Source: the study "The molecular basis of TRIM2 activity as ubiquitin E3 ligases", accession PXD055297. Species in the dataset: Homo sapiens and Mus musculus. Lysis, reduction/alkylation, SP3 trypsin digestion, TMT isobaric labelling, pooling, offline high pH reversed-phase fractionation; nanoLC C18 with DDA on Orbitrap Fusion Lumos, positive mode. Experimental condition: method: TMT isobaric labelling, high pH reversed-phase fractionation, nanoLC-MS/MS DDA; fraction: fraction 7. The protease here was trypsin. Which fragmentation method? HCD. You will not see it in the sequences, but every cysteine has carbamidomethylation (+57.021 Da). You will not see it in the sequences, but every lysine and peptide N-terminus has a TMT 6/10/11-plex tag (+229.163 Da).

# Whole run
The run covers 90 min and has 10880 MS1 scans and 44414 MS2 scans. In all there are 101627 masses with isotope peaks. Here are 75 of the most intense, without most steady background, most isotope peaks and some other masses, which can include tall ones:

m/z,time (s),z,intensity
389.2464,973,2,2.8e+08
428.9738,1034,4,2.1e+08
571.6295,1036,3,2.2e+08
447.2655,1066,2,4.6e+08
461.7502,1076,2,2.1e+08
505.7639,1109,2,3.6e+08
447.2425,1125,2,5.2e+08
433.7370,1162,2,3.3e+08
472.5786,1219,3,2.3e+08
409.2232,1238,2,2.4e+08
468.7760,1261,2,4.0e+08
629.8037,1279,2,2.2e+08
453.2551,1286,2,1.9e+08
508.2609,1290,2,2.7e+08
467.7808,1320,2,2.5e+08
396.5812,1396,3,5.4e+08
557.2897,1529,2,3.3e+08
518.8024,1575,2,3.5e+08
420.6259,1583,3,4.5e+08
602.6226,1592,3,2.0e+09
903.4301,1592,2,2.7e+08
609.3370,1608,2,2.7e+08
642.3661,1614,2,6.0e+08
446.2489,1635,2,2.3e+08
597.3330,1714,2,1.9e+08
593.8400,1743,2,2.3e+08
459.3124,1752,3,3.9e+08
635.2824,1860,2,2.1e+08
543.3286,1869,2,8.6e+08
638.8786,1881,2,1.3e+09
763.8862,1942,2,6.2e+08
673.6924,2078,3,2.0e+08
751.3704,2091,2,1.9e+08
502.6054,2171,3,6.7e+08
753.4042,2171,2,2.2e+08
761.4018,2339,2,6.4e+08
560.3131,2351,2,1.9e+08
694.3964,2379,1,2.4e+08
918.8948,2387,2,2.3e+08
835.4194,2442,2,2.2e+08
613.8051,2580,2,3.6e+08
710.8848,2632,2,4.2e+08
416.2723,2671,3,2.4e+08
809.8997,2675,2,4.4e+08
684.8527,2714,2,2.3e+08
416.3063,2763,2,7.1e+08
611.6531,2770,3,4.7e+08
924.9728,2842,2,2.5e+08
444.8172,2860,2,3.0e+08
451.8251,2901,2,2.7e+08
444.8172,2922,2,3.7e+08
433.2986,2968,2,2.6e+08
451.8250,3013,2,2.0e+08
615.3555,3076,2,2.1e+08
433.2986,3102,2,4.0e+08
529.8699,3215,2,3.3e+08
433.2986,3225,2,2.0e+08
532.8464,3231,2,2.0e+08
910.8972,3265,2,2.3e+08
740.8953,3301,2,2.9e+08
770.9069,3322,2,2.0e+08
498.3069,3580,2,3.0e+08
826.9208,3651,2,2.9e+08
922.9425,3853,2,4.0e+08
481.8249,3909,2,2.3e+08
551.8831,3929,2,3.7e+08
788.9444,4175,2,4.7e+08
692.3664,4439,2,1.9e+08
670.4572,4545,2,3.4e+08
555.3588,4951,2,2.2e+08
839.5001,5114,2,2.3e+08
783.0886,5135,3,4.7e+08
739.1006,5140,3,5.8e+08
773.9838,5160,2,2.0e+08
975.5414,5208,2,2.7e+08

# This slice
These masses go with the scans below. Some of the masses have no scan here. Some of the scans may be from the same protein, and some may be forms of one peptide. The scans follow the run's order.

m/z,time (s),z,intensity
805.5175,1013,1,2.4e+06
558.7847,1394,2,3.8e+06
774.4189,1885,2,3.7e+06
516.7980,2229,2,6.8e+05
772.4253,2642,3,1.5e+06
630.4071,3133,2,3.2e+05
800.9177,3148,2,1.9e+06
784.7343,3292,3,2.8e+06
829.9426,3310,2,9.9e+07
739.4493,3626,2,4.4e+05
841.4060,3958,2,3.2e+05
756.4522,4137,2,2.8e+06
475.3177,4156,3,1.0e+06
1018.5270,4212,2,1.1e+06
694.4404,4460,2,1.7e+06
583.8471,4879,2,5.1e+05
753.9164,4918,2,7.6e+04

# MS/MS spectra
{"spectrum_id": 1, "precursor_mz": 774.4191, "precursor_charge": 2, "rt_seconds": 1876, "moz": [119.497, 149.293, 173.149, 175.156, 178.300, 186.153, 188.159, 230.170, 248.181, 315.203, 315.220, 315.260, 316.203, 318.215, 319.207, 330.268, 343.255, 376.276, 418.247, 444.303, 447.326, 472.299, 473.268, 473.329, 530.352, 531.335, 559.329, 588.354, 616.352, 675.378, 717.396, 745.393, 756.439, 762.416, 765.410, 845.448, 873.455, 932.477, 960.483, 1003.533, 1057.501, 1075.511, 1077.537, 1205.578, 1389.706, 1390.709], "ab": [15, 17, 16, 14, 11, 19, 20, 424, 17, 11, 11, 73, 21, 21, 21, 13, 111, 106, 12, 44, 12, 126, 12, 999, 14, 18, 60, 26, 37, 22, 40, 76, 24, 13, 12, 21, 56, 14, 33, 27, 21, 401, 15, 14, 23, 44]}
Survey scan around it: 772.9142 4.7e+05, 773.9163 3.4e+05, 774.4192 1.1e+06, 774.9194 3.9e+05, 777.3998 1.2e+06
Likeliest peptide: LESGEQSDPK
Confidence in the match: 99%
Not ruled out: none found
Source protein: Treacle protein (Tcof1, O08784)
Annotation:
230.170 → intact tag
315.260 → a1
343.255 → b1
376.276 → y1
444.303 → a2
472.299 → b2
473.329 → y2
531.335 → a3
559.329 → b3
588.354 → y3
616.352 → b4
717.396 → a5
745.393 → b5
765.410 → parent-18^2
873.455 → b6
932.477 → y6
960.483 → b7
1057.501 → b8-18
1075.511 → b8
1205.578 → y9

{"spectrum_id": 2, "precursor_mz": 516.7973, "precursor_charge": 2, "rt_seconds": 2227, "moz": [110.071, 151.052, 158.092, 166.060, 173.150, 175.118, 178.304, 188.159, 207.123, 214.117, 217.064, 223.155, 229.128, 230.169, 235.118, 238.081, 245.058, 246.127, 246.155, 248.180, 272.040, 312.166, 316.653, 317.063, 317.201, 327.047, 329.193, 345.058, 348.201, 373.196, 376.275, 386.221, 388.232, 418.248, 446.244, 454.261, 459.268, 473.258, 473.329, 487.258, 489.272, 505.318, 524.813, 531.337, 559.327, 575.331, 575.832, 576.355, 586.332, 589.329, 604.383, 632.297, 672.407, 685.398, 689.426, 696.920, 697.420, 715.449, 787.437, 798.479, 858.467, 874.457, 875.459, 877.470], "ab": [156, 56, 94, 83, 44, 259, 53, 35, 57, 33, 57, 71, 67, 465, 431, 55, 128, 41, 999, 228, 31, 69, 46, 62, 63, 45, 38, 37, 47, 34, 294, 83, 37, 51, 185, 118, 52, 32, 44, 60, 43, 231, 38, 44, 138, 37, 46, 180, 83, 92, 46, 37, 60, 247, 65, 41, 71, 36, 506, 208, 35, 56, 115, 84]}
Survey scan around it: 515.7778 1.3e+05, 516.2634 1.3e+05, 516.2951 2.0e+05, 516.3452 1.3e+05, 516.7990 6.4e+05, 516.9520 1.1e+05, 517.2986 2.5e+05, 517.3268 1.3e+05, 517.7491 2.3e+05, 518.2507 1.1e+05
Likeliest peptide: SEILDAR
Confidence in the match: 75%
Not ruled out: none found
Source protein: Prospero homeobox protein 1 (Prox1, P48437), if the peptide is right
Annotation:
158.092 → y1-17
175.118 → y1
229.128 → y2-17
230.169 → intact tag
246.155 → y2
317.201 → b1
418.248 → a2
446.244 → b2
531.337 → a3
559.327 → b3
672.407 → b4
787.437 → b5
858.467 → b6

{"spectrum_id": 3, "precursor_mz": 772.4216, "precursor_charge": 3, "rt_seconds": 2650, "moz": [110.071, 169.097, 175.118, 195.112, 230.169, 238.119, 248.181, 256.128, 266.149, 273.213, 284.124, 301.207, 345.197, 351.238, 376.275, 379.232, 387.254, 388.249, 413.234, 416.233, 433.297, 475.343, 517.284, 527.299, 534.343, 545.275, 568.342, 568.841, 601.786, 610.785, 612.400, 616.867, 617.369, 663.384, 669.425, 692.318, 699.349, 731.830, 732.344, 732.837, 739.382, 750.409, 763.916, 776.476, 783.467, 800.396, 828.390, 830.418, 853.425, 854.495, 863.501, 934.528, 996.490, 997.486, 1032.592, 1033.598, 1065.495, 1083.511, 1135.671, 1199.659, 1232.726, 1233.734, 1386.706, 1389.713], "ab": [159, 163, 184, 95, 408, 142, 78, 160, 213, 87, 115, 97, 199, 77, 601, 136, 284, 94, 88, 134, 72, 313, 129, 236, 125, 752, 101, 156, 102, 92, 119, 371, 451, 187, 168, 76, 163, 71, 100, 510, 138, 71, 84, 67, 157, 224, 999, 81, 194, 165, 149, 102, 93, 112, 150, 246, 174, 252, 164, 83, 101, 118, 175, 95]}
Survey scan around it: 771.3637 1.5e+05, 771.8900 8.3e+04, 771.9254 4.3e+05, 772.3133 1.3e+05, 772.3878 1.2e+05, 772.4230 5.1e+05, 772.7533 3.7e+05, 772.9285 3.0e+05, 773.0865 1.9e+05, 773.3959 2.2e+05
Likeliest peptide: DAEPGEPASPPALANGHVK
Confidence in the match: 90%
Not ruled out: none found
Source protein: Transmembrane protein 229B (TMEM229B, Q8BFQ2)
Annotation:
110.071 → H immonium
169.097 → int PA
195.112 → int PP
230.169 → intact tag
238.119 → int PAS-18
256.128 → int PAS
266.149 → int PPA
284.124 → int EPG
345.197 → b1
376.275 → y1
379.232 → int PPAL
416.233 → b2
475.343 → y2
517.284 → a3
545.275 → b3
568.342 → y9^2
612.400 → y3
616.867 → y10^2
617.369 → y10^2 isotope
669.425 → y4
699.349 → b5
783.467 → y5
800.396 → a6
828.390 → b6
854.495 → y6
996.490 → b8
997.486 → b8 isotope
1065.495 → b9-18
1083.511 → b9
1135.671 → y9
1232.726 → y10
1233.734 → y10 isotope

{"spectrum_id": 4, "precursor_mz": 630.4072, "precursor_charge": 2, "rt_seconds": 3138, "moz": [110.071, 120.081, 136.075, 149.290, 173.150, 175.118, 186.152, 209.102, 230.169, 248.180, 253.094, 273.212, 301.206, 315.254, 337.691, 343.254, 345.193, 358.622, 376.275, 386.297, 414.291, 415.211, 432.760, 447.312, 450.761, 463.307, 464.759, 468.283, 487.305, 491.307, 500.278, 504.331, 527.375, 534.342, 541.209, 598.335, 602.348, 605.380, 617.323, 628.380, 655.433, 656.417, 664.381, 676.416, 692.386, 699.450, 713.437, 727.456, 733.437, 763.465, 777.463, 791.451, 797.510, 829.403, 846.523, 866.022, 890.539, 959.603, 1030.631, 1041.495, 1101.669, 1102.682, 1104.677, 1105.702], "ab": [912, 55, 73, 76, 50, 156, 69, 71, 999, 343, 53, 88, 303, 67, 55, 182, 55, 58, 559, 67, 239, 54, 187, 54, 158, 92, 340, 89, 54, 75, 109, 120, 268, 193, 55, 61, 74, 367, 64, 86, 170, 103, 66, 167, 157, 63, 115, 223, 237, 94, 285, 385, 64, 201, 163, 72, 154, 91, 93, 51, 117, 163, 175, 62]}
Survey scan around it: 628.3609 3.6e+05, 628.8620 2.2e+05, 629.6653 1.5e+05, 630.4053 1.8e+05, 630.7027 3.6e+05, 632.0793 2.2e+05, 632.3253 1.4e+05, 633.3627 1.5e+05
Likeliest peptide: ALLQAASK
Confidence in the match: 99%
Not ruled out: none found
Source protein: INO80 complex subunit D (Ino80d, Q66JY2)
Annotation:
230.169 → intact tag
273.212 → a1
301.206 → b1
376.275 → y1
386.297 → a2
414.291 → b2
463.307 → y2
527.375 → b3
534.342 → y3
605.380 → y4
655.433 → b4
733.437 → y5
797.510 → b6
846.523 → y6
959.603 → y7

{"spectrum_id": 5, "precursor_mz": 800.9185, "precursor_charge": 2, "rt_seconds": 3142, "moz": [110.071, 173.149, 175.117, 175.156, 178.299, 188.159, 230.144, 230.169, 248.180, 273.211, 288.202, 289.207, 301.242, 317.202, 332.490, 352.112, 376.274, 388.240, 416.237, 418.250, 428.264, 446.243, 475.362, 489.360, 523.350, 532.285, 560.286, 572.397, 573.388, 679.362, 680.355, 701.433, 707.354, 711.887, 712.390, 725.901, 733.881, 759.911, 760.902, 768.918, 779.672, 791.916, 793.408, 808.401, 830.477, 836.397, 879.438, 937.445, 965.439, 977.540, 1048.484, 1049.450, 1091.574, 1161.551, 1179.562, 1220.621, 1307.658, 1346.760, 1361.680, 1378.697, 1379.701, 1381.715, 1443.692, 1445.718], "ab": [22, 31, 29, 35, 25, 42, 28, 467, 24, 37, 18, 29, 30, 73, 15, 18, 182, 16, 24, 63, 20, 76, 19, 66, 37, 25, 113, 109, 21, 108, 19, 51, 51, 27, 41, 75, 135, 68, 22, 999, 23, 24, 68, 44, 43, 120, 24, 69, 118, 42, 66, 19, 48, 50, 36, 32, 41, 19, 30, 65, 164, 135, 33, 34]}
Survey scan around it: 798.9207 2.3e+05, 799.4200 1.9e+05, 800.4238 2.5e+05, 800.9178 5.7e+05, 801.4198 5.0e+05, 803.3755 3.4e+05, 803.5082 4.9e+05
Likeliest peptide: SENFEEM(+15.99)LK
Confidence in the match: 99%
Not ruled out: none found
Source protein: Cellular retinoic acid-binding protein 2 (Crabp2, P22935)
Annotation:
230.169 → intact tag
289.207 → a1
317.202 → b1
376.274 → y1
418.250 → a2
446.243 → b2
489.360 → y2
560.286 → b3
572.397 → y3-64
679.362 → a4
701.433 → y4-64
707.354 → b4
768.918 → parent-64^2
791.916 → parent-18^2
808.401 → a5
830.477 → y5-64
836.397 → b5
937.445 → a6
965.439 → b6

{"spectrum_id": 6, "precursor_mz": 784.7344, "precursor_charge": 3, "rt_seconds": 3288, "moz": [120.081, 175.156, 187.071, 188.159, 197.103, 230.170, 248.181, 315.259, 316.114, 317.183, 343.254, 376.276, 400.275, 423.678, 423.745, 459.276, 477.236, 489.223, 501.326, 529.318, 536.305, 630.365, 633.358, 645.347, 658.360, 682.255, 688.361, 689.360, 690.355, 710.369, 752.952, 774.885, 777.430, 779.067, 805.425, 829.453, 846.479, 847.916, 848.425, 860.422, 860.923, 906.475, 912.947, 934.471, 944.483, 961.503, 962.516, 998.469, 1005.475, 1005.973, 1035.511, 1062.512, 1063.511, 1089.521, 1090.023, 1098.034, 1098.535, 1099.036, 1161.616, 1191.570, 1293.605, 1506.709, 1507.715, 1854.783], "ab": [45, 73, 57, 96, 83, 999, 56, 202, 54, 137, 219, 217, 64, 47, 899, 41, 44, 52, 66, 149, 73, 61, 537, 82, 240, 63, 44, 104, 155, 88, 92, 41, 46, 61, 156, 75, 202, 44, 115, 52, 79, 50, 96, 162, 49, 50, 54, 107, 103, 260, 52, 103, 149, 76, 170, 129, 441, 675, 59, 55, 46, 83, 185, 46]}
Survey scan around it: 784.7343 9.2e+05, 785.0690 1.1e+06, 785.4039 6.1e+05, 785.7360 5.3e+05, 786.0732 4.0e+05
Likeliest peptide: IGEEFEEQTVDGRPCK
Confidence in the match: 99%
Not ruled out: none found
Source protein: Cellular retinoic acid-binding protein 2 (Crabp2, P22935)
Annotation:
120.081 → F immonium
187.071 → int GE
230.170 → intact tag
315.259 → a1
316.114 → int GEE
317.183 → y3^2
343.254 → b1
376.276 → y1
400.275 → b2
423.745 → y5^2
501.326 → a3
529.318 → b3
536.305 → y2
630.365 → a4
633.358 → y3
645.347 → y9^2
658.360 → b4
777.430 → a5
805.425 → b5
829.453 → y5-17
846.479 → y5
847.916 → y12^2
860.422 → b13^2
860.923 → b13^2 isotope
906.475 → a6
934.471 → b6
944.483 → y6-17
961.503 → y6
1005.475 → y15^2
1063.511 → b7
1161.616 → y8
1191.570 → b8
1506.709 → b11

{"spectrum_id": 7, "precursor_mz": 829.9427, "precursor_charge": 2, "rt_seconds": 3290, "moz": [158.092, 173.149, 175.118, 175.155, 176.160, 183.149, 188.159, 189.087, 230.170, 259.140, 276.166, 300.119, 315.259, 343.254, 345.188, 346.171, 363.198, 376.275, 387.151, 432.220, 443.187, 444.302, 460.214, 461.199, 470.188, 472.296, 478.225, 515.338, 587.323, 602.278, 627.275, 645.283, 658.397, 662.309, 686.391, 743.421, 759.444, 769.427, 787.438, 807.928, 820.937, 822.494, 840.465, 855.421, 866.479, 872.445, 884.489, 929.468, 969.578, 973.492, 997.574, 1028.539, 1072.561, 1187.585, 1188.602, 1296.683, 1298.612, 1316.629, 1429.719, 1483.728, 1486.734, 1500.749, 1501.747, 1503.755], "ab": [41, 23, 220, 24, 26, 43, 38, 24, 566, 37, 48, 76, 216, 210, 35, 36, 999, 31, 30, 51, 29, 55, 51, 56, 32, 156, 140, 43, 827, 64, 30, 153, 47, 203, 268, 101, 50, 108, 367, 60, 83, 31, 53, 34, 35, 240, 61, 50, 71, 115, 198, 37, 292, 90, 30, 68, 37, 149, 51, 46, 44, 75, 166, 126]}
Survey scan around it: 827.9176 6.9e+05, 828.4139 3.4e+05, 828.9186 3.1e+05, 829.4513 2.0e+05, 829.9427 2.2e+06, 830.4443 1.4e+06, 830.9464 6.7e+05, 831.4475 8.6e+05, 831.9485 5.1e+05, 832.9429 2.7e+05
Likeliest peptide: IEDVTPIPSDSTR
Confidence in the match: 99%
Not ruled out: none found
Source protein: Small ribosomal subunit protein uS11 (Rps14, P62264)
Annotation:
158.092 → y1-17
175.118 → y1
189.087 → int ST
230.170 → intact tag
259.140 → y2-17
276.166 → y2
300.119 → int PSD
315.259 → a1
343.254 → b1
345.188 → y3-18
346.171 → y3-17
363.198 → y3
387.151 → int PSDS
444.302 → a2
460.214 → y4-18
461.199 → y4-17
472.296 → b2
478.225 → y4
587.323 → b3
645.283 → y6-17
658.397 → a4
662.309 → y6
686.391 → b4
759.444 → a5
769.427 → b5-18
787.438 → b5
820.937 → parent-18^2
855.421 → y8-17
866.479 → b6-18
872.445 → y8
884.489 → b6
969.578 → a7
973.492 → y9
997.574 → b7
1072.561 → y10
1187.585 → y11
1296.683 → b10
1298.612 → y12-18
1316.629 → y12

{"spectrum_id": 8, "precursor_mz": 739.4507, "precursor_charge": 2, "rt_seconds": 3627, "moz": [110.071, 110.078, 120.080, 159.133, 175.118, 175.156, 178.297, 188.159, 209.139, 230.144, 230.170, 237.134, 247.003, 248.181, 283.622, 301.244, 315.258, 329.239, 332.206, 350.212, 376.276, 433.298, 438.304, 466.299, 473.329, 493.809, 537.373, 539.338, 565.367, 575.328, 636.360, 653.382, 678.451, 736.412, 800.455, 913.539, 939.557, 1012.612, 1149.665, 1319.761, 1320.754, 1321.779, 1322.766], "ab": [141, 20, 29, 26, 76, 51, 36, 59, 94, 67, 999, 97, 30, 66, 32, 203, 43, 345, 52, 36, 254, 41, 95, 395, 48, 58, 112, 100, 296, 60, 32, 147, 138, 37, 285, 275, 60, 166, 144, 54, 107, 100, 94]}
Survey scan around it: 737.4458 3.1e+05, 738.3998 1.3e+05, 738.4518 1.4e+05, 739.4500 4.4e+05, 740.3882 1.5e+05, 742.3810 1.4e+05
Likeliest peptide: VHVIFNYK
Confidence in the match: 99%
Not ruled out: none found
Source protein: Calreticulin (Calr, P14211)
Annotation:
110.071 → H immonium
120.080 → F immonium
209.139 → int HV-28
230.170 → intact tag
237.134 → int HV
301.244 → a1
329.239 → b1
376.276 → y1
438.304 → a2
466.299 → b2
537.373 → a3
539.338 → y2
565.367 → b3
575.328 → y7^2
636.360 → y3-17
653.382 → y3
678.451 → b4
800.455 → y4
913.539 → y5
939.557 → b6
1012.612 → y6
1149.665 → y7

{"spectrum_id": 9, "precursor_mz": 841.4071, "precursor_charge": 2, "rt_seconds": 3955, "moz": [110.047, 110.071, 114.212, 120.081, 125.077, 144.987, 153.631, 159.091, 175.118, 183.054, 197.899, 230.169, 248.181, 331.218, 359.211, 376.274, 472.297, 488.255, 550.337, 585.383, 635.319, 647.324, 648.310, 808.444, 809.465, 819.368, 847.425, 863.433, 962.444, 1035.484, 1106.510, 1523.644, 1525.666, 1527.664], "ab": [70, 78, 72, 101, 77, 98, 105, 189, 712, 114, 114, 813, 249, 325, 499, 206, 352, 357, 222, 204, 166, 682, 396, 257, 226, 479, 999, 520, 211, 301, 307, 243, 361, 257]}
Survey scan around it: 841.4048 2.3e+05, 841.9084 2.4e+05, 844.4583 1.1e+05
Likeliest peptide: EQ(+0.98)FLDGDAWTNR
Confidence in the match: 99%
Not ruled out: none found
Source protein: Calreticulin (Calr, P14211)
Annotation:
120.081 → F immonium
159.091 → W immonium
175.118 → y1
230.169 → intact tag
331.218 → a1
359.211 → b1
488.255 → b2
635.319 → b3
647.324 → y5
819.368 → y7
863.433 → b5
1035.484 → b7
1106.510 → b8

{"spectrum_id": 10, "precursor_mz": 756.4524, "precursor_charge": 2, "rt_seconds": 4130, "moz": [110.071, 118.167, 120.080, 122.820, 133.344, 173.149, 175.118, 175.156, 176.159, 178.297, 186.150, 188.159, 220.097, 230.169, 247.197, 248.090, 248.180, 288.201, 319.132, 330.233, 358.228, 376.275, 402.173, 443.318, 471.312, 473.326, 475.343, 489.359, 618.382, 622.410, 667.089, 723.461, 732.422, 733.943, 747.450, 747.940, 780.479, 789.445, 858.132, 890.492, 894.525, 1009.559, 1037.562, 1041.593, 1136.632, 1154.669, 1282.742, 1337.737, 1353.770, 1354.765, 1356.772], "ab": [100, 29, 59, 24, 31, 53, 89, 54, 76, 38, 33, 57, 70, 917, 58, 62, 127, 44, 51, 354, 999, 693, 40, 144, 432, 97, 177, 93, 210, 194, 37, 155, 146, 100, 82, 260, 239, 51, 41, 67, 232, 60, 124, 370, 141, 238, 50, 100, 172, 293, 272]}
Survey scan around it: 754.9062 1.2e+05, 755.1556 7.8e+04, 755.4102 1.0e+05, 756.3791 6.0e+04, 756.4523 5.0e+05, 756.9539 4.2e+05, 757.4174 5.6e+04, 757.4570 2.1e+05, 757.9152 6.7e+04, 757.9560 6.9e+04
Likeliest peptide: QIFNGTFVK
Confidence in the match: 99%
Not ruled out: none found
Source protein: Large ribosomal subunit protein uL30 (Rpl7, P14148)
Annotation:
120.080 → F immonium
230.169 → intact tag
330.233 → a1
358.228 → b1
376.275 → y1
443.318 → a2
471.312 → b2
475.343 → y2
618.382 → b3
622.410 → y3
723.461 → y4
732.422 → b4
747.450 → parent-18^2
747.940 → parent-17^2
780.479 → y5
789.445 → b5
890.492 → b6
894.525 → y6
1009.559 → a7
1037.562 → b7
1041.593 → y7
1136.632 → b8
1154.669 → y8

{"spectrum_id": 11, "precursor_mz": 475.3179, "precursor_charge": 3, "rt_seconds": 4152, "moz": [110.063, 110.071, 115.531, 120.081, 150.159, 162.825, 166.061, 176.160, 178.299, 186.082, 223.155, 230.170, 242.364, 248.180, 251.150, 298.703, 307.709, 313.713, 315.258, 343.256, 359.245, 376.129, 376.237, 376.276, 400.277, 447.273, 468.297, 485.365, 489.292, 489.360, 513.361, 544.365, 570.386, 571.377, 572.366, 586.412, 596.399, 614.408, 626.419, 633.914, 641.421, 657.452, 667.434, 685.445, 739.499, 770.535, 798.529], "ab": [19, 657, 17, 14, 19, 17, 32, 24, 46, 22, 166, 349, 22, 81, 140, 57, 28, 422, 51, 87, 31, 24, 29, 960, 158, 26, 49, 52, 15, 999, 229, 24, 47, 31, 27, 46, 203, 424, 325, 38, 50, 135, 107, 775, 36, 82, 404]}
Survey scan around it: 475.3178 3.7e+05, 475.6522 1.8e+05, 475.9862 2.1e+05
Likeliest peptide: LGITALHIK
Confidence in the match: 99%
Not ruled out: none found
Source protein: Small ribosomal subunit protein uS11 (Rps14, P62264)
Annotation:
110.071 → H immonium
223.155 → int LH-28
230.170 → intact tag
251.150 → int LH
313.713 → y3^2
315.258 → a1
343.256 → b1
359.245 → y1-17
376.276 → y1
400.277 → b2
468.297 → b7^2
485.365 → a3
489.360 → y2
513.361 → b3
586.412 → a4
596.399 → b4-18
614.408 → b4
626.419 → y3
657.452 → a5
667.434 → b5-18
685.445 → b5
739.499 → y4
770.535 → a6
798.529 → b6

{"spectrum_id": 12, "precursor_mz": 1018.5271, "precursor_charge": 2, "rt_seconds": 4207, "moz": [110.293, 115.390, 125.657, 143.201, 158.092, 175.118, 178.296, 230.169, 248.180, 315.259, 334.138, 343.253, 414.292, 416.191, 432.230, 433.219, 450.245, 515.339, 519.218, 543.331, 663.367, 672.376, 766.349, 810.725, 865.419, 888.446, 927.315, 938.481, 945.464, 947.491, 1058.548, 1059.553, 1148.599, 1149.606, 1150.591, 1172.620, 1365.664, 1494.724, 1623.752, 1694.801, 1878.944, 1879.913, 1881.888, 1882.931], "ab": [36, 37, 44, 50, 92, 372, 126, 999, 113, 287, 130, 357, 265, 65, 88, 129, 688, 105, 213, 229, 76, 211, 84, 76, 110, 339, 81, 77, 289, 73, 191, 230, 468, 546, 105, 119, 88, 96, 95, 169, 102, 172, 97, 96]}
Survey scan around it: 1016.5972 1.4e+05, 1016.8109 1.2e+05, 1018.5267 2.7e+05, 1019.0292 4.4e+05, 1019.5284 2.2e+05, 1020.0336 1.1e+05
Likeliest peptide: LAEETDGIIVSNDQFR
Confidence in the match: 99%
Not ruled out: none found
Source protein: Protein KHNYN (Khnyn, Q80U38)
Annotation:
158.092 → y1-17
175.118 → y1
230.169 → intact tag
315.259 → a1
343.253 → b1
414.292 → b2
432.230 → y3-18
433.219 → y3-17
450.245 → y3
515.339 → a3
543.331 → b3
672.376 → b4
766.349 → y6
865.419 → y7
888.446 → b6
945.464 → b7
1058.548 → b8
1059.553 → b8 isotope
1148.599 → y10
1149.606 → y10 isotope

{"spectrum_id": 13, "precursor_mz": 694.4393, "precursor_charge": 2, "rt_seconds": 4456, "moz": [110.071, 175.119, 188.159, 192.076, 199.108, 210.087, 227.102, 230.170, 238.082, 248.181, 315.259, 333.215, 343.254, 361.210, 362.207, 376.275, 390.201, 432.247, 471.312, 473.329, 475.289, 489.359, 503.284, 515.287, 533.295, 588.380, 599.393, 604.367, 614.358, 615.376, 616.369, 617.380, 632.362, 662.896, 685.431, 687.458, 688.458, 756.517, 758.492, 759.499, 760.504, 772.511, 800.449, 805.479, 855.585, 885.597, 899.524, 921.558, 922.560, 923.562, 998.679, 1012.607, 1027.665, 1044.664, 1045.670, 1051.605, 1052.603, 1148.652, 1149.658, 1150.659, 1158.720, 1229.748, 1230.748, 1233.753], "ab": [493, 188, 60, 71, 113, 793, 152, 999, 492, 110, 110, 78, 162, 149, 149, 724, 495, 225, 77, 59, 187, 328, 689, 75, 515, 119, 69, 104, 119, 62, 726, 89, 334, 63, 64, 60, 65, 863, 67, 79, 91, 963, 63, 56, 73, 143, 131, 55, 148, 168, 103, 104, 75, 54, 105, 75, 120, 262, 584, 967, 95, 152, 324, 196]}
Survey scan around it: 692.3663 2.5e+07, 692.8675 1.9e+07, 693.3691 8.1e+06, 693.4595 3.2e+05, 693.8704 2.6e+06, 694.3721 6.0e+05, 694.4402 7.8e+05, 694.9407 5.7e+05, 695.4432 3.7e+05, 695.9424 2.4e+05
Likeliest peptide: CIIPSVIK
Confidence in the match: 99%
Not ruled out: none found
Source protein: Actin-related protein 10 (Actr10, Q9QZB7)
Annotation:
230.170 → intact tag
362.207 → a1
376.275 → y1
390.201 → b1
475.289 → a2
489.359 → y2
503.284 → b2
588.380 → a3
616.369 → b3
685.431 → parent-18^2
772.511 → y5
800.449 → b5
885.597 → y6
899.524 → b6
998.679 → y7
1012.607 → b7

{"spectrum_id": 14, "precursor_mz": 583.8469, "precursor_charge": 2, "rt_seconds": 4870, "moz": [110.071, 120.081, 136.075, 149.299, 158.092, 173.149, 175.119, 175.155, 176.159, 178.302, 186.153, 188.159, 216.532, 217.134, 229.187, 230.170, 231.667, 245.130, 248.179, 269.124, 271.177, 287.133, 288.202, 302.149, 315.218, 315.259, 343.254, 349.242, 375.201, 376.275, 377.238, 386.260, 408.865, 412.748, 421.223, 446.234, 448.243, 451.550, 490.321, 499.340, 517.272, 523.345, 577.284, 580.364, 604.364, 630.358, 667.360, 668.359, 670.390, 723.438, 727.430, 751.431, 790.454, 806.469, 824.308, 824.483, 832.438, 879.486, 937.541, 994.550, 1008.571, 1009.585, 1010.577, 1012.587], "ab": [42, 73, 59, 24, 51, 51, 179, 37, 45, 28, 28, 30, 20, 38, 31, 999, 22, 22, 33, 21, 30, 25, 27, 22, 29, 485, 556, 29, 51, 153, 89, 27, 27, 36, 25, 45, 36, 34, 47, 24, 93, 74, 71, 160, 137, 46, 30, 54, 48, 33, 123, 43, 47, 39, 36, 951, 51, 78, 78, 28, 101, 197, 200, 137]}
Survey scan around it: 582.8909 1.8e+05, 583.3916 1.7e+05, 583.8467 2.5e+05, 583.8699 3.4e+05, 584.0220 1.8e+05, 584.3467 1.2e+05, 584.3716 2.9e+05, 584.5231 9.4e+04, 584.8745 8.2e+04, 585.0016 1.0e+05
Likeliest peptide: FINFQLR
Confidence in the match: 90%
Not ruled out: none found
Source protein: Translocating chain-associated membrane protein 1 (Tram1, Q91V04)
Annotation:
120.081 → F immonium
158.092 → y1-17
175.119 → y1
230.170 → intact tag
271.177 → y2-17
288.202 → y2
349.242 → a1
377.238 → b1
490.321 → b2
604.364 → b3
723.438 → a4
751.431 → b4
790.454 → y6
879.486 → b5

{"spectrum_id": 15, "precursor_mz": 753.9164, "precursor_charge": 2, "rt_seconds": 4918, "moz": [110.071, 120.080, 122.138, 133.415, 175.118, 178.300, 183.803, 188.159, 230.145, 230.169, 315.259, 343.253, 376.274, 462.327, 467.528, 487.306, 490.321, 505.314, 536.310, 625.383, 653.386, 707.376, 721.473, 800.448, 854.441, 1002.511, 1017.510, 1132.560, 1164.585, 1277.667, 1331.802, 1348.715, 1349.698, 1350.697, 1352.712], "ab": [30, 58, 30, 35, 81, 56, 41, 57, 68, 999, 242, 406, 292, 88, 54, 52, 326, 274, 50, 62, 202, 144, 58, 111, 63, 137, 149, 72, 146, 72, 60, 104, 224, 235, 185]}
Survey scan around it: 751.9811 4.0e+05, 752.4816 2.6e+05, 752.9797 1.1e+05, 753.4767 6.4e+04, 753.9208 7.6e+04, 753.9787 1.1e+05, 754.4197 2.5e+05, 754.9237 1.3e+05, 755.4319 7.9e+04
Likeliest peptide: LFYFSDEK
Confidence in the match: 99%
Not ruled out: none found
Source protein: Translocating chain-associated membrane protein 1 (Tram1, Q91V04) (or a close relative)
Annotation:
120.080 → F immonium
230.169 → intact tag
315.259 → a1
343.253 → b1
376.274 → y1
462.327 → a2
487.306 → y2-18
490.321 → b2
505.314 → y2
625.383 → a3
653.386 → b3
707.376 → y4
800.448 → b4
854.441 → y5
1002.511 → b6
1017.510 → y6
1164.585 → y7

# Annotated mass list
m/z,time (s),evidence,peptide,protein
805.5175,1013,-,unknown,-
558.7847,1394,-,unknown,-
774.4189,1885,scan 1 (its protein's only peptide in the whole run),LESGEQSDPK,Tcof1 (rests on one peptide)
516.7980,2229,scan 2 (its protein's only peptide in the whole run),SEILDAR (uncertain),"Prox1, if the peptide is right (rests on one peptide)"
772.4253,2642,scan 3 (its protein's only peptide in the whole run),DAEPGEPASPPALANGHVK,TMEM229B (rests on one peptide)
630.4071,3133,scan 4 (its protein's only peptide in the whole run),ALLQAASK,Ino80d (rests on one peptide)
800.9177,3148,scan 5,SENFEEM(+15.99)LK,Crabp2
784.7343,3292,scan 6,IGEEFEEQTVDGRPCK,Crabp2
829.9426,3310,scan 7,IEDVTPIPSDSTR,Rps14
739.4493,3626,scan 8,VHVIFNYK,Calr
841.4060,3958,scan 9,EQ(+0.98)FLDGDAWTNR,Calr
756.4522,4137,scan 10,QIFNGTFVK,Rpl7
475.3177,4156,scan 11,LGITALHIK,Rps14
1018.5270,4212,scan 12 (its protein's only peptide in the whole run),LAEETDGIIVSNDQFR,Khnyn (rests on one peptide)
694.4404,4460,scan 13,CIIPSVIK,Actr10
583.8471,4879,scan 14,FINFQLR,Tram1
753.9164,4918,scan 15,LFYFSDEK,Tram1 (or a close relative)

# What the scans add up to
- Scans 5 and 6: 2 peptides of Cellular retinoic acid-binding protein 2 (Crabp2, P22935). These scans cover residues 13-21 and 68-83 of its 138 residues.
- Scans 7 and 11: 2 peptides of Small ribosomal subunit protein uS11 (Rps14, P62264). These scans cover residues 88-96 and 129-141 of its 151 residues.
- Scans 8 and 9: 2 peptides of Calreticulin (Calr, P14211). These scans cover residues 25-36 and 144-151 of its 416 residues.
- Scans 14 and 15: 2 peptides of Translocating chain-associated membrane protein 1 (Tram1, Q91V04). These scans cover residues 238-245 and 315-321 of its 374 residues. 1 of the peptides could also come from a close relative.